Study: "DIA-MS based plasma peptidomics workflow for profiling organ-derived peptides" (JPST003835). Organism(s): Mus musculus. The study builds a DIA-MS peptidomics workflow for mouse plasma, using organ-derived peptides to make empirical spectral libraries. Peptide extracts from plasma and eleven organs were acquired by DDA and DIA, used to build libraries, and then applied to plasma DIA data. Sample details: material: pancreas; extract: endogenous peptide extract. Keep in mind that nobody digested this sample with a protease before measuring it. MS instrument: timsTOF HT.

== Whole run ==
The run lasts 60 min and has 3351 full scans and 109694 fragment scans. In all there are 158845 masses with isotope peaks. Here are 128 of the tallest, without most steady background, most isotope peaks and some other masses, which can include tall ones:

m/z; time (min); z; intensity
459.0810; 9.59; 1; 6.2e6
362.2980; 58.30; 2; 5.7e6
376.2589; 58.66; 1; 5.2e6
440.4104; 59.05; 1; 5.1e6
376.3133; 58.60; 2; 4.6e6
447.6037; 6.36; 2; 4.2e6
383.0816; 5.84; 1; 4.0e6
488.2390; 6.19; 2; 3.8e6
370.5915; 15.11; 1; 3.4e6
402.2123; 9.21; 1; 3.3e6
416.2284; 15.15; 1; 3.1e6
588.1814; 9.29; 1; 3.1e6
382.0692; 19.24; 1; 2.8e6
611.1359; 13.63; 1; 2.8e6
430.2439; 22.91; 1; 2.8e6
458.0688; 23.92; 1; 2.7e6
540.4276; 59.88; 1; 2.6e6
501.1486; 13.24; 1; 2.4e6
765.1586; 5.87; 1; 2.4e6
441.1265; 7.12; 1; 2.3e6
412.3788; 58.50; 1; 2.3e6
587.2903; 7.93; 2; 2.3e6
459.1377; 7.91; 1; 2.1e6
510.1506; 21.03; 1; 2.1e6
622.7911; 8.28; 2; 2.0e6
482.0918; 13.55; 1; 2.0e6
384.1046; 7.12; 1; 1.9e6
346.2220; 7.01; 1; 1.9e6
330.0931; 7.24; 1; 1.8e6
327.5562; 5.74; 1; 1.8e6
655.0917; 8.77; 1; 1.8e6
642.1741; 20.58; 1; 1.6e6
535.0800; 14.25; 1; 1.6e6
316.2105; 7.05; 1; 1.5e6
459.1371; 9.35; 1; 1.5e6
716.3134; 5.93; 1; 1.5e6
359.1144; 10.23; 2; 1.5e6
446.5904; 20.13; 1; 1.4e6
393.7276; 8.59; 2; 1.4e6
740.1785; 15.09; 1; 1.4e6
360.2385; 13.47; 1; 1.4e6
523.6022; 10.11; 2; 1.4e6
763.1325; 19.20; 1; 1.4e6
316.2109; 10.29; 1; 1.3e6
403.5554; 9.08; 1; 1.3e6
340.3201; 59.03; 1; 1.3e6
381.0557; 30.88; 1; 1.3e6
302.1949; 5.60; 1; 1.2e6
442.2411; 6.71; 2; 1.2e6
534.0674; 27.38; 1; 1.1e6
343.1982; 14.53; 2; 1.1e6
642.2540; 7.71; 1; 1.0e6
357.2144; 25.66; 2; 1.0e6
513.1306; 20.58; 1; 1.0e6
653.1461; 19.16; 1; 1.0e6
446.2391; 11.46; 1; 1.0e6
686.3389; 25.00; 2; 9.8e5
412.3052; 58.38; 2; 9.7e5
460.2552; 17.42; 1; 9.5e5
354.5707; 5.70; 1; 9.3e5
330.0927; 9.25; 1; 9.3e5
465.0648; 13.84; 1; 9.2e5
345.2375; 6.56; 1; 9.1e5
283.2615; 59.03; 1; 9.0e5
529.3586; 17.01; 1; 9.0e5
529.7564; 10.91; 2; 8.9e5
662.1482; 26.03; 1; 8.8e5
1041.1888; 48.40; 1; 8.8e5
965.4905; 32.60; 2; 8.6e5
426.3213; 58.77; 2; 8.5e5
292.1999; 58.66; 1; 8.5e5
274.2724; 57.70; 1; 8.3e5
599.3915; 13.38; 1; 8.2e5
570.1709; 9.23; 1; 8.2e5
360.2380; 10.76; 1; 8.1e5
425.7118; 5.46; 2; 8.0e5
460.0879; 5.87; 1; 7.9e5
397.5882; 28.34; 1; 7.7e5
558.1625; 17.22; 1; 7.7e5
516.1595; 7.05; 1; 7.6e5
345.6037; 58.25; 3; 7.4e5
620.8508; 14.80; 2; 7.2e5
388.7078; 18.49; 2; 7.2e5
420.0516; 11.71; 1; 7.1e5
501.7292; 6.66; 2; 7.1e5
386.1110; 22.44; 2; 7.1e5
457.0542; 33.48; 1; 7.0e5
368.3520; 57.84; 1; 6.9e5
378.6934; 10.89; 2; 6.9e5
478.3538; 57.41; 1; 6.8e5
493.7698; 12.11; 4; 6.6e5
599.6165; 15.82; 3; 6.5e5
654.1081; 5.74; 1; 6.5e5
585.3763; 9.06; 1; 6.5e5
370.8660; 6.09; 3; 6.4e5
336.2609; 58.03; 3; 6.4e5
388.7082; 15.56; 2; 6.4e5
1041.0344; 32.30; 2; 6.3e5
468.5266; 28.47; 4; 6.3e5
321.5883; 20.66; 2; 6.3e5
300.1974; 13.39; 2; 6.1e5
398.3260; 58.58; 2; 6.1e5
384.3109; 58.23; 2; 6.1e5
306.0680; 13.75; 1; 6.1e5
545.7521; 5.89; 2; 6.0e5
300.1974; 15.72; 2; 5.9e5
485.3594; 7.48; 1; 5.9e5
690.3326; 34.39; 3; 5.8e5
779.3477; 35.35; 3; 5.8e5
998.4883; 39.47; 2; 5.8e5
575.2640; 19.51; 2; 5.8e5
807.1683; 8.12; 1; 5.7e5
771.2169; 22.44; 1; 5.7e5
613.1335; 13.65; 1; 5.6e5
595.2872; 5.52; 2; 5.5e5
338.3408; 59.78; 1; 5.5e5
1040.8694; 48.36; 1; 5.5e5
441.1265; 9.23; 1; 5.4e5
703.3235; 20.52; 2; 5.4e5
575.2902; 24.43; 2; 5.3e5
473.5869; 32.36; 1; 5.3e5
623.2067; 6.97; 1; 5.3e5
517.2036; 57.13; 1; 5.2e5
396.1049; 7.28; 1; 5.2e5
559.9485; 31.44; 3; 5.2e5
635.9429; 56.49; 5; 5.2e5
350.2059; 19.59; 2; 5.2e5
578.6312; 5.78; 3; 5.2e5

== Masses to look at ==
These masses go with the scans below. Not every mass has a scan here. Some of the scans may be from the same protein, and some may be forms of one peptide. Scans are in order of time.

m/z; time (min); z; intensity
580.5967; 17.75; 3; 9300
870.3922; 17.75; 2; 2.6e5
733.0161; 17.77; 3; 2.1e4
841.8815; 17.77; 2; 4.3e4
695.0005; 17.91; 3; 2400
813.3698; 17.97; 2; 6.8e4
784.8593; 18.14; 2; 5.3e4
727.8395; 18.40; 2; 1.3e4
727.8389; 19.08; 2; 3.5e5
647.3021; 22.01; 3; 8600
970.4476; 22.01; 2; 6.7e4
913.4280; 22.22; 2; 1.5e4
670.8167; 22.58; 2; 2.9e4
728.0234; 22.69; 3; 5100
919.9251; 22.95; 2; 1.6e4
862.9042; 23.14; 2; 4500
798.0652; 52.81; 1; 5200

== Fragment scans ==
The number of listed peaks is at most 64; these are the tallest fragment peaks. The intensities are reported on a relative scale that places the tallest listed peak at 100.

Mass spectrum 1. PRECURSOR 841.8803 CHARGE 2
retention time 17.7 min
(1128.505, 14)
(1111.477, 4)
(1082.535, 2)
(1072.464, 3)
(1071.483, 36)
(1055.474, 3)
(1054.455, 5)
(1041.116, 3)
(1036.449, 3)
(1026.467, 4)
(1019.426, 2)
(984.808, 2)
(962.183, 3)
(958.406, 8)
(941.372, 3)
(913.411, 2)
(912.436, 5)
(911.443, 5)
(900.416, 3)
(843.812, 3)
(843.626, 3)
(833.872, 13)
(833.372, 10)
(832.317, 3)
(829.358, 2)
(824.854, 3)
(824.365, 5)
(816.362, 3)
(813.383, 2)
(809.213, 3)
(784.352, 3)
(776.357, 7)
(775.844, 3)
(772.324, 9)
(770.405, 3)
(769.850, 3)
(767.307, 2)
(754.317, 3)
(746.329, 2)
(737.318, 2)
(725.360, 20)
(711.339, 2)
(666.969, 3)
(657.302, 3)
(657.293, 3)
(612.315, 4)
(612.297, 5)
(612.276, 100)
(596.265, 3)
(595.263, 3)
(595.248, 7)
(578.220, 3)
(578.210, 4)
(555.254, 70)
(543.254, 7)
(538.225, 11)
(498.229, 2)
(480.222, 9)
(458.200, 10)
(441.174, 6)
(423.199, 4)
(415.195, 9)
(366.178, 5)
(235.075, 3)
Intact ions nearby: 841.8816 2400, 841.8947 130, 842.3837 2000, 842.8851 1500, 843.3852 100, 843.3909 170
Peak annotations: 458.200: y4 | 555.254: y5 | 612.276: y6 | 725.360: y7 | 911.443: y8 | 1026.467: y9 | 415.195: b4 | 543.254: b5 | 657.293: b6 | 772.324: b7 | 958.406: b8 | 1071.483: b9 | 1128.505: b10 | 441.174: y4-NH3 | 538.225: y5-NH3 | 595.248: y6-NH3 | 754.317: b7-H2O | 941.372: b8-NH3 | 1054.455: b9-NH3 | 1111.477: b10-NH3 | 833.372: p-NH3 2+ | 366.178: int(GPPN) | 423.199: int(PPNN) | 833.872: p-NH3 2+ isotope
Sequences that fit:
1) NGKDQNDWIGPPNNN - 99%
Protein: Pancreatic alpha-amylase 2a5 (Amy2a5, P00688)

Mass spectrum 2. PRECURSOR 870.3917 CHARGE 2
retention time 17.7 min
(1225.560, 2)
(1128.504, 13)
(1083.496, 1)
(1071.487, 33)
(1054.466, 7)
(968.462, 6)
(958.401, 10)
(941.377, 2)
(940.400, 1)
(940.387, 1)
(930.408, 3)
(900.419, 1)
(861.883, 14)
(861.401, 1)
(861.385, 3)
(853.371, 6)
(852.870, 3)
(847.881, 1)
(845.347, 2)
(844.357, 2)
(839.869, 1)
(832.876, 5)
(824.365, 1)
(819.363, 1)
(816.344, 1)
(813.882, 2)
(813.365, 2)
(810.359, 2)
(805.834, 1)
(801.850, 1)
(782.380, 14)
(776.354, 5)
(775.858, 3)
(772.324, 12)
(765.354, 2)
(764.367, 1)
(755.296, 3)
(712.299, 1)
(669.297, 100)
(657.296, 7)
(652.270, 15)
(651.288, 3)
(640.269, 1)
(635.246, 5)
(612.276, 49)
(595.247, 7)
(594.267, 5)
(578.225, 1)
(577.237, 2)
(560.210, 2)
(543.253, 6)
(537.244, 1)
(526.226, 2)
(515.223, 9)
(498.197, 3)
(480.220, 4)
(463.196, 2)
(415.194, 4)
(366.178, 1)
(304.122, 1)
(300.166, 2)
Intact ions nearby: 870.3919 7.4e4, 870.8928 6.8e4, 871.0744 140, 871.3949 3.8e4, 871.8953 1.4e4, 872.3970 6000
Against scan 1, this peptide measures about 57.02 Da heavier. Shared peaks include that scan's b4, b5, b6, b7, b8, b9 and b10. Moved by the same mass: scan 1's y4 to 515.223 (y5 here), y5 to 612.276 (y6 here), y6 to 669.297 (y7 here), y7 to 782.380 (y8 here), y8 to 968.462 (y9 here).
Peak annotations: 304.122: y3 | 515.223: y5 | 612.276: y6 | 669.297: y7 | 782.380: y8 | 968.462: y9 | 1083.496: y10 | 813.365: y15 2+ | 300.166: b3 | 415.194: b4 | 543.253: b5 | 657.296: b6 | 772.324: b7 | 958.401: b8 | 1071.487: b9 | 1128.504: b10 | 1225.560: b11 | 775.858: b14 2+ | 832.876: b15 2+ | 498.197: y5-NH3 | 595.247: y6-NH3 | 652.270: y7-NH3 | 765.354: y8-NH3 | 776.354: y14-NH3 2+ | 526.226: b5-NH3 | 640.269: b6-NH3 | 755.296: b7-NH3 | 940.387: b8-H2O | 941.377: b8-NH3 | 1054.466: b9-NH3 | 824.365: b15-NH3 2+ | 930.408: a8 | 861.385: p-H2O 2+ | 861.883: p-NH3 2+ | 366.178: int(GPPN) | 537.244: int(PPNNN)
Sequences that fit:
1) NGKDQNDWIGPPNNNG - 99%
Protein: Pancreatic alpha-amylase 2a5 (Amy2a5, P00688)

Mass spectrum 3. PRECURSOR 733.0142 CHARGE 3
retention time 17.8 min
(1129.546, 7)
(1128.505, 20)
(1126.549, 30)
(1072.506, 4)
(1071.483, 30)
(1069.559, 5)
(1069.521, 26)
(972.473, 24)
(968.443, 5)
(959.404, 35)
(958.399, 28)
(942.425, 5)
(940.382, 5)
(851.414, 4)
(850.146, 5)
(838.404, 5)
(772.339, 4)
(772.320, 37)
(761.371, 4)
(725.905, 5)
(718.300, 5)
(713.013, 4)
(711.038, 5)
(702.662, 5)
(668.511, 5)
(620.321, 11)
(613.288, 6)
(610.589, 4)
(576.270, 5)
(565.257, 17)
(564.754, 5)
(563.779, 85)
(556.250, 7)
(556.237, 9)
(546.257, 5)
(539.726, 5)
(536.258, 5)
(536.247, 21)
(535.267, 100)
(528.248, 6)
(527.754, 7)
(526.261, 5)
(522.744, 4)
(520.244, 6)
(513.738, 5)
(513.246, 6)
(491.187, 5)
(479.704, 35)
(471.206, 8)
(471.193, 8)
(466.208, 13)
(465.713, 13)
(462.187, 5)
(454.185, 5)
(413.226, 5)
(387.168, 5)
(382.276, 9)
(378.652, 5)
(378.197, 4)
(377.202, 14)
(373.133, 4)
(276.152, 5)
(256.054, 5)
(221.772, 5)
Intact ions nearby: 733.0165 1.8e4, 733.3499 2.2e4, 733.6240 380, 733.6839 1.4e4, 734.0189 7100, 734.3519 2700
Compared with scan 2, this peptide measures about 457.25 Da heavier. The peaks in common include that scan's b7, b8, b9 and b10. Shifted by that mass: scan 2's y3 to 761.371 (y7 here), y5 to 972.473 (y9 here), y6 to 1069.521 (y10 here), y7 to 1126.549 (y11 here).
Peak annotations: 276.152: y2 | 377.202: y3 | 761.371: y7 | 972.473: y9 | 1069.521: y10 | 535.267: y10 2+ | 1126.549: y11 | 563.779: y11 2+ | 620.321: y12 2+ | 772.320: b7 | 958.399: b8 | 479.704: b8 2+ | 1071.483: b9 | 536.247: b9 2+ | 1128.505: b10 | 564.754: b10 2+ | 613.288: b11 2+ | 526.261: y10-H2O 2+ | 940.382: b8-H2O | 471.193: b8-NH3 2+ | 556.250: b10-NH3 2+
Sequences that fit:
1) NGKDQNDWIGPPNNNGVTKE - 90%
Protein: Pancreatic alpha-amylase 2a5 (Amy2a5, P00688)

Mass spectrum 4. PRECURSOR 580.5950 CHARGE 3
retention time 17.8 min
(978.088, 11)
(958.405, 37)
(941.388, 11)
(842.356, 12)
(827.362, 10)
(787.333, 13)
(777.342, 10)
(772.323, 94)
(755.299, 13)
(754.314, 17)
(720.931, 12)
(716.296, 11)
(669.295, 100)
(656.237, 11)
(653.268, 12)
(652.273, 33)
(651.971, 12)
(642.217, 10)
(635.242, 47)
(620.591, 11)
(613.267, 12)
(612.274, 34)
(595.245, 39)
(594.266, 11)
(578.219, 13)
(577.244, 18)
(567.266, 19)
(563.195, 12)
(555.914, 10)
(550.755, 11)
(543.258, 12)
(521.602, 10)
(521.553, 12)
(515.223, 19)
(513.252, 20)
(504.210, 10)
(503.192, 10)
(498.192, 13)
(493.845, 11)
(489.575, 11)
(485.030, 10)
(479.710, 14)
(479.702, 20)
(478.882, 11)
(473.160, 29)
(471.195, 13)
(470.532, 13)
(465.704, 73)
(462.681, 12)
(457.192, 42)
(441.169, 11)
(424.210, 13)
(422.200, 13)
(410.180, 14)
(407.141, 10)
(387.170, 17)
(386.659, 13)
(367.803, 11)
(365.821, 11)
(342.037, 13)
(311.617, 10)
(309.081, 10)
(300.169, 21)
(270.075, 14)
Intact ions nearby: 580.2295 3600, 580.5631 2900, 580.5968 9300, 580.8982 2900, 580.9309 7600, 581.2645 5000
The same neutral mass as scan 2, in a different charge state and at about the same time. The peaks in common include scan 2's b3, b5, b7, b8, y5, y6 and y7.
Peak annotations: 515.223: y5 | 612.274: y6 | 669.295: y7 | 300.169: b3 | 543.258: b5 | 772.323: b7 | 386.659: b7 2+ | 958.405: b8 | 479.702: b8 2+ | 498.192: y5-NH3 | 595.245: y6-NH3 | 652.273: y7-NH3 | 754.314: b7-H2O | 755.299: b7-NH3 | 941.388: b8-NH3 | 471.195: b8-NH3 2+ | 473.160: int(DQND)
Sequences that fit:
1) NGKDQNDWIGPPNNNG - 90%
Protein: Pancreatic alpha-amylase 2a5 (Amy2a5, P00688)

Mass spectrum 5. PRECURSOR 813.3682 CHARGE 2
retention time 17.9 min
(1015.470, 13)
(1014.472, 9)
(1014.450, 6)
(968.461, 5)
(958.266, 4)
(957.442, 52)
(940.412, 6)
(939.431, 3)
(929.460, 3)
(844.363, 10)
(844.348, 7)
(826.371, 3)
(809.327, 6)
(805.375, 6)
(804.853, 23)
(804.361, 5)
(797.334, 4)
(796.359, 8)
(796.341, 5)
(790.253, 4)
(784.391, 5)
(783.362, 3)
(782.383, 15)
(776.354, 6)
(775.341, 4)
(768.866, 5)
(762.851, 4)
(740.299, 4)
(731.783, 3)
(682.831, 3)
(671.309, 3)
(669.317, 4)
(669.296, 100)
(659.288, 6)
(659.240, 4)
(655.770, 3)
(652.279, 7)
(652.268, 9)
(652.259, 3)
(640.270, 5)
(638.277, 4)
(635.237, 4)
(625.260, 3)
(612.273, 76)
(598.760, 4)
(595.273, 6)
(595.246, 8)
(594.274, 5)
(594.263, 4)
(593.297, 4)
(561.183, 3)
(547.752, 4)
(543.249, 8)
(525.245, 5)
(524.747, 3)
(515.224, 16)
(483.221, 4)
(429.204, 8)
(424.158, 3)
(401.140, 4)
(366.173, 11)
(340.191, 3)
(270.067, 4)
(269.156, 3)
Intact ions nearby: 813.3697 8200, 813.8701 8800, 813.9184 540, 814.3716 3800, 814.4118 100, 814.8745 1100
Compared with scan 4, this peptide measures about 114.04 Da lighter. The peaks in common include that scan's y5, y6 and y7. Moved by the same mass: that scan's b8 to 844.363 (b7 here).
Peak annotations: 515.224: y5 | 612.273: y6 | 669.296: y7 | 782.383: y8 | 968.461: y9 | 429.204: b4 | 543.249: b5 | 844.363: b7 | 957.442: b8 | 1014.472: b9 | 401.140: y4-NH3 | 595.246: y6-NH3 | 652.268: y7-NH3 | 776.354: y14-NH3 2+ | 525.245: b5-H2O | 640.270: b6-H2O | 939.431: b8-H2O | 940.412: b8-NH3 | 547.752: b10-NH3 2+ | 804.361: p-H2O 2+ | 804.853: p-NH3 2+
Sequences that fit:
1) GKDQNDWIGPPNNNG - 99%
Protein: Pancreatic alpha-amylase 2a5 (Amy2a5, P00688)

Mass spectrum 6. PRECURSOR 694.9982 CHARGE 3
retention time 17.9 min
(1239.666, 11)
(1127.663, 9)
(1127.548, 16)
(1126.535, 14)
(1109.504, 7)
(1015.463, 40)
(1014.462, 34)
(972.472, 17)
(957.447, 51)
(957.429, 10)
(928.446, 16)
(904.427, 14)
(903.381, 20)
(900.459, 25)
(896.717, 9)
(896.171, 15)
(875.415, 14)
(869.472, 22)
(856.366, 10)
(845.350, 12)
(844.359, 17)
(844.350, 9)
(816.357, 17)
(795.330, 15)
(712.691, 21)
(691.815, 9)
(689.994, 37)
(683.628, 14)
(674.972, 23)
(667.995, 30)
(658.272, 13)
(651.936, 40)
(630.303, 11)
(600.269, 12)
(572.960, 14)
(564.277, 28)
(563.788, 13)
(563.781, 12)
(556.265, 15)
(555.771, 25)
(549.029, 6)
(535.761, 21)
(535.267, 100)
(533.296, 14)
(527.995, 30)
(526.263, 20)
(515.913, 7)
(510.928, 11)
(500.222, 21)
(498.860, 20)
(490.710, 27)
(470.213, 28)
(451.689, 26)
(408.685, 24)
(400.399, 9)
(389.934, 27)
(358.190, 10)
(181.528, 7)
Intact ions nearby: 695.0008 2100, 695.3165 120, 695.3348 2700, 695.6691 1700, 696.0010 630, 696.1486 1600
Against scan 3, the neutral mass is about 114.05 Da lighter. The peaks in common include that scan's y9, y10 2+, y11 and y11 2+. Moved by the same mass, divided by the ion's charge: scan 3's b7 to 658.272 (b6 here), b8 to 844.359 (b7 here), b9 to 957.447 (b8 here), b10 to 1014.462 (b9 here), b11 2+ to 556.265 (b10 2+ here).
Peak annotations: 533.296: y5 | 875.415: y8 | 972.472: y9 | 535.267: y10 2+ | 1126.535: y11 | 563.781: y11 2+ | 658.272: b6 | 844.359: b7 | 957.447: b8 | 1014.462: b9 | 556.265: b10 2+ | 904.427: b17 2+ | 630.303: y6-NH3 | 526.263: y10-H2O 2+ | 1109.504: y11-NH3 | 470.213: b8-H2O 2+ | 1015.463: b9 isotope | 1127.548: y11 isotope
Sequences that fit:
1) GKDQNDWIGPPNNNGVTKE - 90%
Protein: Pancreatic alpha-amylase 2a5 (Amy2a5, P00688)

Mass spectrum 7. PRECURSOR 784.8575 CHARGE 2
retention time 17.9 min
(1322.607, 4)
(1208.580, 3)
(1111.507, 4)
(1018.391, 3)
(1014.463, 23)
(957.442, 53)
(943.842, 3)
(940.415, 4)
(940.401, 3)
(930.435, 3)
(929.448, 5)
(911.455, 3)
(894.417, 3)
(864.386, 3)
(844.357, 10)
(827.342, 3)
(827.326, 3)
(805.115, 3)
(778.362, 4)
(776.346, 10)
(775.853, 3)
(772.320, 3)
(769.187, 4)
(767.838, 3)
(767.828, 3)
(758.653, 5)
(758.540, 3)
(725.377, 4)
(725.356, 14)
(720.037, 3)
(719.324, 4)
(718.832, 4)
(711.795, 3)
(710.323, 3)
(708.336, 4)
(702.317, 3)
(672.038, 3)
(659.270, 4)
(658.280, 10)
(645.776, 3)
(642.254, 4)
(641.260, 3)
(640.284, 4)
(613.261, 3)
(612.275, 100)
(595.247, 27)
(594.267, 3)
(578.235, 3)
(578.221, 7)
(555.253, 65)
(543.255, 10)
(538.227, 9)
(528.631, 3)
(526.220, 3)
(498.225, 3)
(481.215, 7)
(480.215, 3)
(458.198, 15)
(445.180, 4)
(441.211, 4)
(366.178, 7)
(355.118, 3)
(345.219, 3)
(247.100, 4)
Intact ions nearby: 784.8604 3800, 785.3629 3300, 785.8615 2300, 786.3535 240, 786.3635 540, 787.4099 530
Compared with scan 5, this peptide measures about 57.02 Da lighter. The peaks in common include that scan's b5, b7, b8 and b9. Shifted by that mass: that scan's y5 to 458.198 (y4 here), y6 to 555.253 (y5 here), y7 to 612.275 (y6 here), y8 to 725.356 (y7 here).
Peak annotations: 247.100: y2 | 458.198: y4 | 555.253: y5 | 612.275: y6 | 725.356: y7 | 543.255: b5 | 658.280: b6 | 844.357: b7 | 957.442: b8 | 1014.463: b9 | 1111.507: b10 | 1208.580: b11 | 1322.607: b12 | 718.832: b13 2+ | 538.227: y5-NH3 | 595.247: y6-NH3 | 708.336: y7-NH3 | 894.417: y8-NH3 | 526.220: b5-NH3 | 641.260: b6-NH3 | 827.326: b7-NH3 | 940.415: b8-NH3 | 710.323: b13-NH3 2+ | 929.448: a8 | 775.853: p-H2O 2+ | 776.346: p-NH3 2+ | 366.178: int(GPPN)
Sequences that fit:
1) GKDQNDWIGPPNNN - 99%
Protein: Pancreatic alpha-amylase 2a5 (Amy2a5, P00688)

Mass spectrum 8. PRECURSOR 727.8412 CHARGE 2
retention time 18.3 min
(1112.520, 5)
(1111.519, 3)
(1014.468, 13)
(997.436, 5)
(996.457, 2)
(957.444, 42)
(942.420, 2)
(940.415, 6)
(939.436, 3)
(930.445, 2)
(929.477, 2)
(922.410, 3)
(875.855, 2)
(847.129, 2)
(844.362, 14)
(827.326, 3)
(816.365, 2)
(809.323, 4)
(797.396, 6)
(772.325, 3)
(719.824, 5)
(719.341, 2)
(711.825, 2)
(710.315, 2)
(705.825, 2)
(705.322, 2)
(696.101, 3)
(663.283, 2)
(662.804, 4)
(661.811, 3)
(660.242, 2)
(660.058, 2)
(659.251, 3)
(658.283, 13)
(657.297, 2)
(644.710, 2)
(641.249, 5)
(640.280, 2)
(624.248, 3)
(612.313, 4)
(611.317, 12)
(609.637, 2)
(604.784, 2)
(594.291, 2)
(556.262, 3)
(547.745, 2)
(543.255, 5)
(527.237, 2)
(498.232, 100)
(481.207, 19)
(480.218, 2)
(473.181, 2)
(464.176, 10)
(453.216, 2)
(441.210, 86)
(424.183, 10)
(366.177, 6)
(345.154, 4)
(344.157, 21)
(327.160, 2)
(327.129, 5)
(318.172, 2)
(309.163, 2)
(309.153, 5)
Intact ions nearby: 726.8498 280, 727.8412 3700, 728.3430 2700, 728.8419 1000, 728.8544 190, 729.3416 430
Compared with scan 7, this peptide measures about 114.03 Da lighter. Shared peaks include that scan's b5, b6, b7, b8, b9 and b10. Moved by the same mass, divided by the ion's charge: that scan's b13 2+ to 661.811 (b12 2+ here), y4 to 344.157 (y3 here), y5 to 441.210 (y4 here), y6 to 498.232 (y5 here), y7 to 611.317 (y6 here).
Peak annotations: 344.157: y3 | 441.210: y4 | 498.232: y5 | 611.317: y6 | 797.396: y7 | 543.255: b5 | 658.283: b6 | 844.362: b7 | 957.444: b8 | 1014.468: b9 | 1111.519: b10 | 556.262: b10 2+ | 604.784: b11 2+ | 661.811: b12 2+ | 327.129: y3-NH3 | 424.183: y4-NH3 | 481.207: y5-NH3 | 594.291: y6-NH3 | 641.249: b6-NH3 | 939.436: b8-H2O | 940.415: b8-NH3 | 996.457: b9-H2O | 997.436: b9-NH3 | 547.745: b10-NH3 2+ | 816.365: a7 | 366.177: int(GPPN)
Sequences that fit:
1) GKDQNDWIGPPNN - 99%
Protein: Pancreatic alpha-amylase 2a5 (Amy2a5, P00688)

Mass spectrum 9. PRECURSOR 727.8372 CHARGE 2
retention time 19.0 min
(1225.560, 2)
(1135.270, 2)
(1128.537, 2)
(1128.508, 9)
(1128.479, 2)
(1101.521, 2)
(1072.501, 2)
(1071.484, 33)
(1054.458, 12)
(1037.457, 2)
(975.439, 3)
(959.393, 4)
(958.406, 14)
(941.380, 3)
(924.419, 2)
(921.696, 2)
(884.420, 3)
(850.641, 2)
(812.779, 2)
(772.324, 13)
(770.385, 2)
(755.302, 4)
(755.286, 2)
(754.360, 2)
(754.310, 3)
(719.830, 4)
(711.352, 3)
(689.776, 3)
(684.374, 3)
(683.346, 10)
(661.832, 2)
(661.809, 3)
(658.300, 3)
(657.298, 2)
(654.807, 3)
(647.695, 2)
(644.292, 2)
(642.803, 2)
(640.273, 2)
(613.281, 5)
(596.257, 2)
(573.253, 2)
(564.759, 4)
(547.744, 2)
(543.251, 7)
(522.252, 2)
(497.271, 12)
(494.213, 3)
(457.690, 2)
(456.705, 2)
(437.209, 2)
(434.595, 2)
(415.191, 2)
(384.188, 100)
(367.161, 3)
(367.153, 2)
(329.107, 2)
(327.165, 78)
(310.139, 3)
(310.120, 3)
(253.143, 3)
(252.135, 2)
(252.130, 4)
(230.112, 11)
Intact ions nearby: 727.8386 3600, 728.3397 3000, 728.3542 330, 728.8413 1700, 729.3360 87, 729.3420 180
Relative to scan 1, this peptide measures about 228.09 Da lighter. Recurring here: that scan's b4, b5, b6, b7, b8, b9 and b10. Shifted by that mass: scan 1's y4 to 230.112 (y2 here), y5 to 327.165 (y3 here), y6 to 384.188 (y4 here), y7 to 497.271 (y5 here), y8 to 683.346 (y6 here).
Peak annotations: 230.112: y2 | 327.165: y3 | 384.188: y4 | 497.271: y5 | 683.346: y6 | 415.191: b4 | 543.251: b5 | 657.298: b6 | 772.324: b7 | 958.406: b8 | 1071.484: b9 | 1128.508: b10 | 564.759: b10 2+ | 1225.560: b11 | 613.281: b11 2+ | 661.809: b12 2+ | 310.139: y3-NH3 | 367.161: y4-NH3 | 640.273: b6-NH3 | 754.310: b7-H2O | 755.302: b7-NH3 | 941.380: b8-NH3 | 1054.458: b9-NH3 | 252.135: int(GPP)
Sequences that fit:
1) NGKDQNDWIGPPN - 99%
Protein: Pancreatic alpha-amylase 2a5 (Amy2a5, P00688)

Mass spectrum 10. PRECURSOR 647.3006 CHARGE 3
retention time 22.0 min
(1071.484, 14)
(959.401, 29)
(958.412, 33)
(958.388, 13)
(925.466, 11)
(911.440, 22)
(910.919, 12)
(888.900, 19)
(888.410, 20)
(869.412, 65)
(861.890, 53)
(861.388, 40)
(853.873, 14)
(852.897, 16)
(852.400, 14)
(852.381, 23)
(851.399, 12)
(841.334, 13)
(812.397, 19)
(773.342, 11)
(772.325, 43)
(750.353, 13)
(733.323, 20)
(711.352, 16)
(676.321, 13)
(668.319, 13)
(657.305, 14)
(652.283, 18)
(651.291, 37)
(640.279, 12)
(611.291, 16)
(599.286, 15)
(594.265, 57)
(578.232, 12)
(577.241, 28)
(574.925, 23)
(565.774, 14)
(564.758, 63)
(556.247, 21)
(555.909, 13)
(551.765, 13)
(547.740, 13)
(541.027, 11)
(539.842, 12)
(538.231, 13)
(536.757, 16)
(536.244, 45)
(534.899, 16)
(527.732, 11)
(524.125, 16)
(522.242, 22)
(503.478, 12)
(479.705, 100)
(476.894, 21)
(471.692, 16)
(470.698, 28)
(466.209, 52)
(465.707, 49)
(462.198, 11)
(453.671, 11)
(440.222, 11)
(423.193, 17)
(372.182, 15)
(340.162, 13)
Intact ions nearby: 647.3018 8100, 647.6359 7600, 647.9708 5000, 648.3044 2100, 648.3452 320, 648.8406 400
Against scan 2, the neutral mass is about 200.11 Da heavier. Shared peaks include scan 2's b6, b7, b8 and b9. Shifted by that mass: that scan's y6 to 812.397 (y8 here), y7 to 869.412 (y9 here).
Peak annotations: 812.397: y8 | 869.412: y9 | 657.305: b6 | 772.325: b7 | 958.412: b8 | 479.705: b8 2+ | 1071.484: b9 | 536.244: b9 2+ | 564.758: b10 2+ | 861.388: b16 2+ | 910.919: b17 2+ | 851.399: y9-H2O | 852.381: y9-NH3 | 640.279: b6-NH3 | 470.698: b8-H2O 2+ | 527.732: b9-NH3 2+ | 556.247: b10-NH3 2+ | 594.265: int(PPNNNG) | 861.890: b16 2+ isotope
Sequences that fit:
1) NGKDQNDWIGPPNNNGVT - 90%
Protein: Pancreatic alpha-amylase 2a5 (Amy2a5, P00688)

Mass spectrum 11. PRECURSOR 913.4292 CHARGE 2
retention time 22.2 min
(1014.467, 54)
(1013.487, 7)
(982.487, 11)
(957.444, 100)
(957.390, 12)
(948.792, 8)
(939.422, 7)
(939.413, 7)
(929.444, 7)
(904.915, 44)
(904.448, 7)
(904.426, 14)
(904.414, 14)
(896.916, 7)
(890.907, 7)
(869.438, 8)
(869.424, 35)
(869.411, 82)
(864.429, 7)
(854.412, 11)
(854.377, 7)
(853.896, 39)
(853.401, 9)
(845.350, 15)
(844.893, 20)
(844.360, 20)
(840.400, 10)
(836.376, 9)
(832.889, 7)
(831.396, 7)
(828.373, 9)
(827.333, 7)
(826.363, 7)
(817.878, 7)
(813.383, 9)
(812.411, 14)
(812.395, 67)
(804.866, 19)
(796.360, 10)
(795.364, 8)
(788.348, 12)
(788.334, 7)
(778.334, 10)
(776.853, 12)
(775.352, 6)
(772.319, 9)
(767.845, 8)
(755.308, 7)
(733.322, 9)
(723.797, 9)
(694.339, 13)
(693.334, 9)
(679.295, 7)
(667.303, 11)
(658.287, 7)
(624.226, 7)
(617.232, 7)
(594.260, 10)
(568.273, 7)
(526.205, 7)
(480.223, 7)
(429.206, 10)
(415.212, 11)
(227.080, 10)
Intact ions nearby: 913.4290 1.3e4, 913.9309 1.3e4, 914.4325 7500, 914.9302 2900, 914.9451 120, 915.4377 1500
Against scan 10, the neutral mass is about 114.04 Da lighter. Recurring here: scan 10's y8 and y9. Shifted by that mass, divided by the ion's charge: that scan's b7 to 658.287 (b6 here), b8 to 844.360 (b7 here), b9 to 957.444 (b8 here), b17 2+ to 853.896 (b16 2+ here).
Peak annotations: 812.395: y8 | 869.411: y9 | 982.487: y10 | 429.206: b4 | 658.287: b6 | 844.360: b7 | 957.444: b8 | 1014.467: b9 | 853.896: b16 2+ | 795.364: y8-NH3 | 826.363: b7-H2O | 827.333: b7-NH3 | 939.422: b8-H2O | 844.893: b16-H2O 2+ | 929.444: a8 | 904.426: p-H2O 2+ | 904.915: p-NH3 2+ | 594.260: int(PPNNNG)
Sequences that fit:
1) GKDQNDWIGPPNNNGVT - 90%
Protein: Pancreatic alpha-amylase 2a5 (Amy2a5, P00688)

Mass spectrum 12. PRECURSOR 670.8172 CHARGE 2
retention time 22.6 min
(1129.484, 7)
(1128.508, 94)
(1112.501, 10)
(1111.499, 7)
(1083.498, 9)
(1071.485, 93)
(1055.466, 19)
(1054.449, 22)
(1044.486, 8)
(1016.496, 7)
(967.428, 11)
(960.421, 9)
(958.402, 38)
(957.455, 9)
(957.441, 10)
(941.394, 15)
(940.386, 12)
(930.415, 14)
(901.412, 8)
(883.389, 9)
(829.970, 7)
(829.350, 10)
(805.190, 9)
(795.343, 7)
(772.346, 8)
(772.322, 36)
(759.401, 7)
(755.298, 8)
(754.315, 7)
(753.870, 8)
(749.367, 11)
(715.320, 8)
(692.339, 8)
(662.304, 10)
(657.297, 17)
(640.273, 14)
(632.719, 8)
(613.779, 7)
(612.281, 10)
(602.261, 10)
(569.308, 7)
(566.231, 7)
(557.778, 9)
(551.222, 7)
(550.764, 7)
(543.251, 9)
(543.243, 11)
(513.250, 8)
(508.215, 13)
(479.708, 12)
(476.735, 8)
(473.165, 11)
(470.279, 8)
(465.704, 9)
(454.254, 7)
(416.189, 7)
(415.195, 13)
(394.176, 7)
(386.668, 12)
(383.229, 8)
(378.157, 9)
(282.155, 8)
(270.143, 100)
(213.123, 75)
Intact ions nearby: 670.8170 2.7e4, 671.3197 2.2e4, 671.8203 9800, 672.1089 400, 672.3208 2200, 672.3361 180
Relative to scan 9, this peptide measures about 114.04 Da lighter. Shared peaks include scan 9's b4, b5, b6, b7, b8, b9 and b10. Moved by the same mass: scan 9's y3 to 213.123 (y2 here), y4 to 270.143 (y3 here), y5 to 383.229 (y4 here), y6 to 569.308 (y5 here).
Peak annotations: 213.123: y2 | 270.143: y3 | 383.229: y4 | 569.308: y5 | 415.195: b4 | 543.251: b5 | 657.297: b6 | 772.322: b7 | 386.668: b7 2+ | 958.402: b8 | 479.708: b8 2+ | 1071.485: b9 | 1128.508: b10 | 282.155: b3-H2O | 640.273: b6-NH3 | 754.315: b7-H2O | 755.298: b7-NH3 | 940.386: b8-H2O | 1054.449: b9-NH3 | 662.304: p-NH3 2+ | 473.165: int(DQND) | 941.394: b8-H2O isotope
Sequences that fit:
1) NGKDQNDWIGPP - 99%
Protein: Pancreatic alpha-amylase 2a5 (Amy2a5, P00688)

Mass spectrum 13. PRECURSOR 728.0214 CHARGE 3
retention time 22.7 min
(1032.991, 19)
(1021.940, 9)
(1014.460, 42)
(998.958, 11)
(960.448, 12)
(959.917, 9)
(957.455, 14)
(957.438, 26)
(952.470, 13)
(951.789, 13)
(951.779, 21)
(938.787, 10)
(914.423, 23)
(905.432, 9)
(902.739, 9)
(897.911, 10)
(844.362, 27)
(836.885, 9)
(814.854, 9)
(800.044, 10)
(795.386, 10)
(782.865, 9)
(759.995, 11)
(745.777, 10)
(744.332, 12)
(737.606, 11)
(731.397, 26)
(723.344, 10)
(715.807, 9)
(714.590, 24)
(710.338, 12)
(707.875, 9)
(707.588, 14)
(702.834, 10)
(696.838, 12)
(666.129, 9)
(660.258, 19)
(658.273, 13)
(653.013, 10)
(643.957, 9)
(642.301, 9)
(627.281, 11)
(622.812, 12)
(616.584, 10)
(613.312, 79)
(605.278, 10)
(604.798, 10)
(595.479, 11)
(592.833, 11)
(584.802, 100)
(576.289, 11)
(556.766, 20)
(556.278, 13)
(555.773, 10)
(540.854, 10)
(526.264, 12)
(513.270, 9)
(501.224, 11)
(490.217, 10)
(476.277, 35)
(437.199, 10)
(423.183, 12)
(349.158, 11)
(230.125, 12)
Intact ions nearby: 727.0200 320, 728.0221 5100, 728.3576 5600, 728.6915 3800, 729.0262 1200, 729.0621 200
Relative to scan 6, this peptide measures about 99.07 Da heavier. The peaks in common include scan 6's b6, b7, b8 and b9. Shifted by that mass, divided by the ion's charge: scan 6's y10 2+ to 584.802 (y11 2+ here), y11 2+ to 613.312 (y12 2+ here).
Peak annotations: 476.277: y4 | 584.802: y11 2+ | 613.312: y12 2+ | 998.958: y18 2+ | 658.273: b6 | 844.362: b7 | 957.438: b8 | 1014.460: b9 | 604.798: b11 2+ | 1032.991: b19 2+ | 230.125: y4-NH3 2+ | 957.455: y9-NH3 | 576.289: y11-NH3 2+
Sequences that fit:
1) GKDQNDWIGPPNNNGVTKEV - 90%
Protein: Pancreatic alpha-amylase 2a5 (Amy2a5, P00688)

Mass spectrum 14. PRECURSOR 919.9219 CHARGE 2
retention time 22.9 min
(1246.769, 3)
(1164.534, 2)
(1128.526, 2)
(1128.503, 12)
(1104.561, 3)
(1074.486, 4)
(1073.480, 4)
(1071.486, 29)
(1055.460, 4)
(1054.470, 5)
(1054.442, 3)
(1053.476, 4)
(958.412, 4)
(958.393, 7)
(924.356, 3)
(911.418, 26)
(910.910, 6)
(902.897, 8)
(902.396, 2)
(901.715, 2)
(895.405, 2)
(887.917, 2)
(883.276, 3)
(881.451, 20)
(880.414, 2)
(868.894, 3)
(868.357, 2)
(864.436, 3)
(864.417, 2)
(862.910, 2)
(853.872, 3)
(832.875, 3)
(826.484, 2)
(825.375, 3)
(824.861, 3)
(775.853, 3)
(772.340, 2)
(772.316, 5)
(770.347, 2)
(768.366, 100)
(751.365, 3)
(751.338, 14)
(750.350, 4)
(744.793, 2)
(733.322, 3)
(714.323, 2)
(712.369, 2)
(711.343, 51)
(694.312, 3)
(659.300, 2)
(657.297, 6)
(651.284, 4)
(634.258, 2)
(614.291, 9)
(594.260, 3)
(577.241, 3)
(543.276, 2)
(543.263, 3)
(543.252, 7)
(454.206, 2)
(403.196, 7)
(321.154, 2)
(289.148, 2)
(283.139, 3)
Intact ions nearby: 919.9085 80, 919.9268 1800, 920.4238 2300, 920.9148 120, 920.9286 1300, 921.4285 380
Compared with scan 2, the neutral mass is about 99.06 Da heavier. Recurring here: that scan's b5, b6, b7, b8, b9, b10, b14 2+ and b15 2+. Shifted by that mass, divided by the ion's charge: scan 2's y5 to 614.291 (y6 here), y6 to 711.343 (y7 here), y7 to 768.366 (y8 here), y8 to 881.451 (y9 here), y15 2+ to 862.910 (y16 2+ here).
Peak annotations: 289.148: y3 | 403.196: y4 | 614.291: y6 | 711.343: y7 | 768.366: y8 | 881.451: y9 | 862.910: y16 2+ | 543.252: b5 | 657.297: b6 | 772.316: b7 | 958.393: b8 | 1071.486: b9 | 1128.503: b10 | 775.853: b14 2+ | 832.875: b15 2+ | 694.312: y7-NH3 | 751.338: y8-NH3 | 864.417: y9-NH3 | 1164.534: y11-H2O | 825.375: y15-H2O 2+ | 283.139: b3-NH3 | 1053.476: b9-H2O | 1054.470: b9-NH3 | 910.910: p-H2O 2+ | 911.418: p-NH3 2+ | 594.260: int(PPNNNG)
Sequences that fit:
1) NGKDQNDWIGPPNNNGV - 99%
Protein: Pancreatic alpha-amylase 2a5 (Amy2a5, P00688)

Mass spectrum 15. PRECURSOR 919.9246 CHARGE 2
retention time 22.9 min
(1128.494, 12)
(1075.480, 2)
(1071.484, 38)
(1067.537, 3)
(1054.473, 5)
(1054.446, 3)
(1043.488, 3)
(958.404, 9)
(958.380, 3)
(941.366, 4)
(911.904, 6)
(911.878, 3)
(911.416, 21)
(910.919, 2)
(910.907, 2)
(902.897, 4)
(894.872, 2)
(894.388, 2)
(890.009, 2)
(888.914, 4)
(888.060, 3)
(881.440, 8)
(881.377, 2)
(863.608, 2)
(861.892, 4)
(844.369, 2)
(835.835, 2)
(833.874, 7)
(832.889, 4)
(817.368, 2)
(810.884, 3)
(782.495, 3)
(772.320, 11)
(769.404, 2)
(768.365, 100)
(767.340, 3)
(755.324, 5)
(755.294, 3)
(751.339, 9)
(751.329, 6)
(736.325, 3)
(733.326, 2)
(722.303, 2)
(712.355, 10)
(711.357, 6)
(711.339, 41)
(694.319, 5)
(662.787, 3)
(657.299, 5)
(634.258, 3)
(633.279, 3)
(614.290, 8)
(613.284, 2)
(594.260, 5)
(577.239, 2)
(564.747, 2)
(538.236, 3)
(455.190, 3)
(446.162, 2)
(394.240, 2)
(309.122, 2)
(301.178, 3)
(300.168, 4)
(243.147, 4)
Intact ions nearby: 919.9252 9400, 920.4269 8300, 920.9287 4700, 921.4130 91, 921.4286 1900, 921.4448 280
Same precursor as scan 14 and at about the same time. Shared peaks include that scan's b8, b9, b10, b15 2+, y6, y7, y8 and y9.
Peak annotations: 614.290: y6 | 711.339: y7 | 768.365: y8 | 881.440: y9 | 1067.537: y10 | 300.168: b3 | 657.299: b6 | 772.320: b7 | 958.404: b8 | 1071.484: b9 | 1128.494: b10 | 564.747: b10 2+ | 613.284: b11 2+ | 832.889: b15 2+ | 694.319: y7-NH3 | 751.339: y8-NH3 | 755.294: b7-NH3 | 941.366: b8-NH3 | 1054.446: b9-NH3 | 767.340: b14-NH3 2+ | 1043.488: a9 | 910.919: p-H2O 2+ | 911.416: p-NH3 2+ | 594.260: int(PPNNNG)
Sequences that fit:
1) NGKDQNDWIGPPNNNGV - 99%
Protein: Pancreatic alpha-amylase 2a5 (Amy2a5, P00688)

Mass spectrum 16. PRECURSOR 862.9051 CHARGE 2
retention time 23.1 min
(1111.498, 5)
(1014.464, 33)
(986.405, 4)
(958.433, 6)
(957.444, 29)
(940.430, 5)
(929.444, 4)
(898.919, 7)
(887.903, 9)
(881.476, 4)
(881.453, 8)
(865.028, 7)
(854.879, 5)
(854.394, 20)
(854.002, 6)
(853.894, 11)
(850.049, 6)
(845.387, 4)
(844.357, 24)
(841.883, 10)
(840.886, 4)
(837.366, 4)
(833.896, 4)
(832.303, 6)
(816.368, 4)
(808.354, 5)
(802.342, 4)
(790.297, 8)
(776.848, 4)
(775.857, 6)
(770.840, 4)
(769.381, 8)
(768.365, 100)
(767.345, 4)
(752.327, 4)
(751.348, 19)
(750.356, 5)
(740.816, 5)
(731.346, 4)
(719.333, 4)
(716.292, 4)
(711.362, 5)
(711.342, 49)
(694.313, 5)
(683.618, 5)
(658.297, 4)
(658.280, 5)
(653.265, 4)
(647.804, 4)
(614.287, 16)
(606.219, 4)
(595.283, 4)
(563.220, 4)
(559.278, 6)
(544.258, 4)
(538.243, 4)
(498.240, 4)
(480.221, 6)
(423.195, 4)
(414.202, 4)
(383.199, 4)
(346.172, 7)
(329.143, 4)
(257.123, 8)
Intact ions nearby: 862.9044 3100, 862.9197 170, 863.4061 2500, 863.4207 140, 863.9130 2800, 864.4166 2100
Relative to scan 5, the neutral mass is about 99.07 Da heavier. Recurring here: that scan's b7, b8 and b9. Moved by the same mass: that scan's y5 to 614.287 (y6 here), y6 to 711.342 (y7 here), y7 to 768.365 (y8 here), y8 to 881.453 (y9 here).
Peak annotations: 614.287: y6 | 711.342: y7 | 768.365: y8 | 881.453: y9 | 658.280: b6 | 844.357: b7 | 957.444: b8 | 1014.464: b9 | 775.857: b14 2+ | 694.313: y7-NH3 | 751.348: y8-NH3 | 767.345: b14-NH3 2+ | 816.368: a7 | 929.444: a8 | 853.894: p-H2O 2+ | 854.394: p-NH3 2+
Sequences that fit:
1) GKDQNDWIGPPNNNGV - 90%
Protein: Pancreatic alpha-amylase 2a5 (Amy2a5, P00688)

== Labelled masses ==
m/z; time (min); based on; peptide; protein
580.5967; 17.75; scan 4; NGKDQNDWIGPPNNNG; Amy2a5
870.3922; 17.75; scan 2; NGKDQNDWIGPPNNNG; Amy2a5
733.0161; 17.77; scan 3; NGKDQNDWIGPPNNNGVTKE; Amy2a5
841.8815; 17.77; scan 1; NGKDQNDWIGPPNNN; Amy2a5
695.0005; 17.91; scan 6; GKDQNDWIGPPNNNGVTKE; Amy2a5
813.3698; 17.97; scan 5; GKDQNDWIGPPNNNG; Amy2a5
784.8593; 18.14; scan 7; GKDQNDWIGPPNNN; Amy2a5
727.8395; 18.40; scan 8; GKDQNDWIGPPNN; Amy2a5
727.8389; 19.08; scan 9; NGKDQNDWIGPPN; Amy2a5
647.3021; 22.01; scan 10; NGKDQNDWIGPPNNNGVT; Amy2a5
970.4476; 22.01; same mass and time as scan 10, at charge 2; NGKDQNDWIGPPNNNGVT; Amy2a5
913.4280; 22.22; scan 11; GKDQNDWIGPPNNNGVT; Amy2a5
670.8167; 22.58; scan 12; NGKDQNDWIGPP; Amy2a5
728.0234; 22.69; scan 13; GKDQNDWIGPPNNNGVTKEV; Amy2a5
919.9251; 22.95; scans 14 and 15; NGKDQNDWIGPPNNNGV; Amy2a5
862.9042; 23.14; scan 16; GKDQNDWIGPPNNNGV; Amy2a5
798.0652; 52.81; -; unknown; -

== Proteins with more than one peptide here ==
- Scans 1, 2, 3, 4, 5, 6, 7, 8, 9, 10, 11, 12, 13, 14, 15 and 16: 14 peptides of Pancreatic alpha-amylase 2a5 (Amy2a5, P00688). These scans cover residues 362-382 of its 508 residues.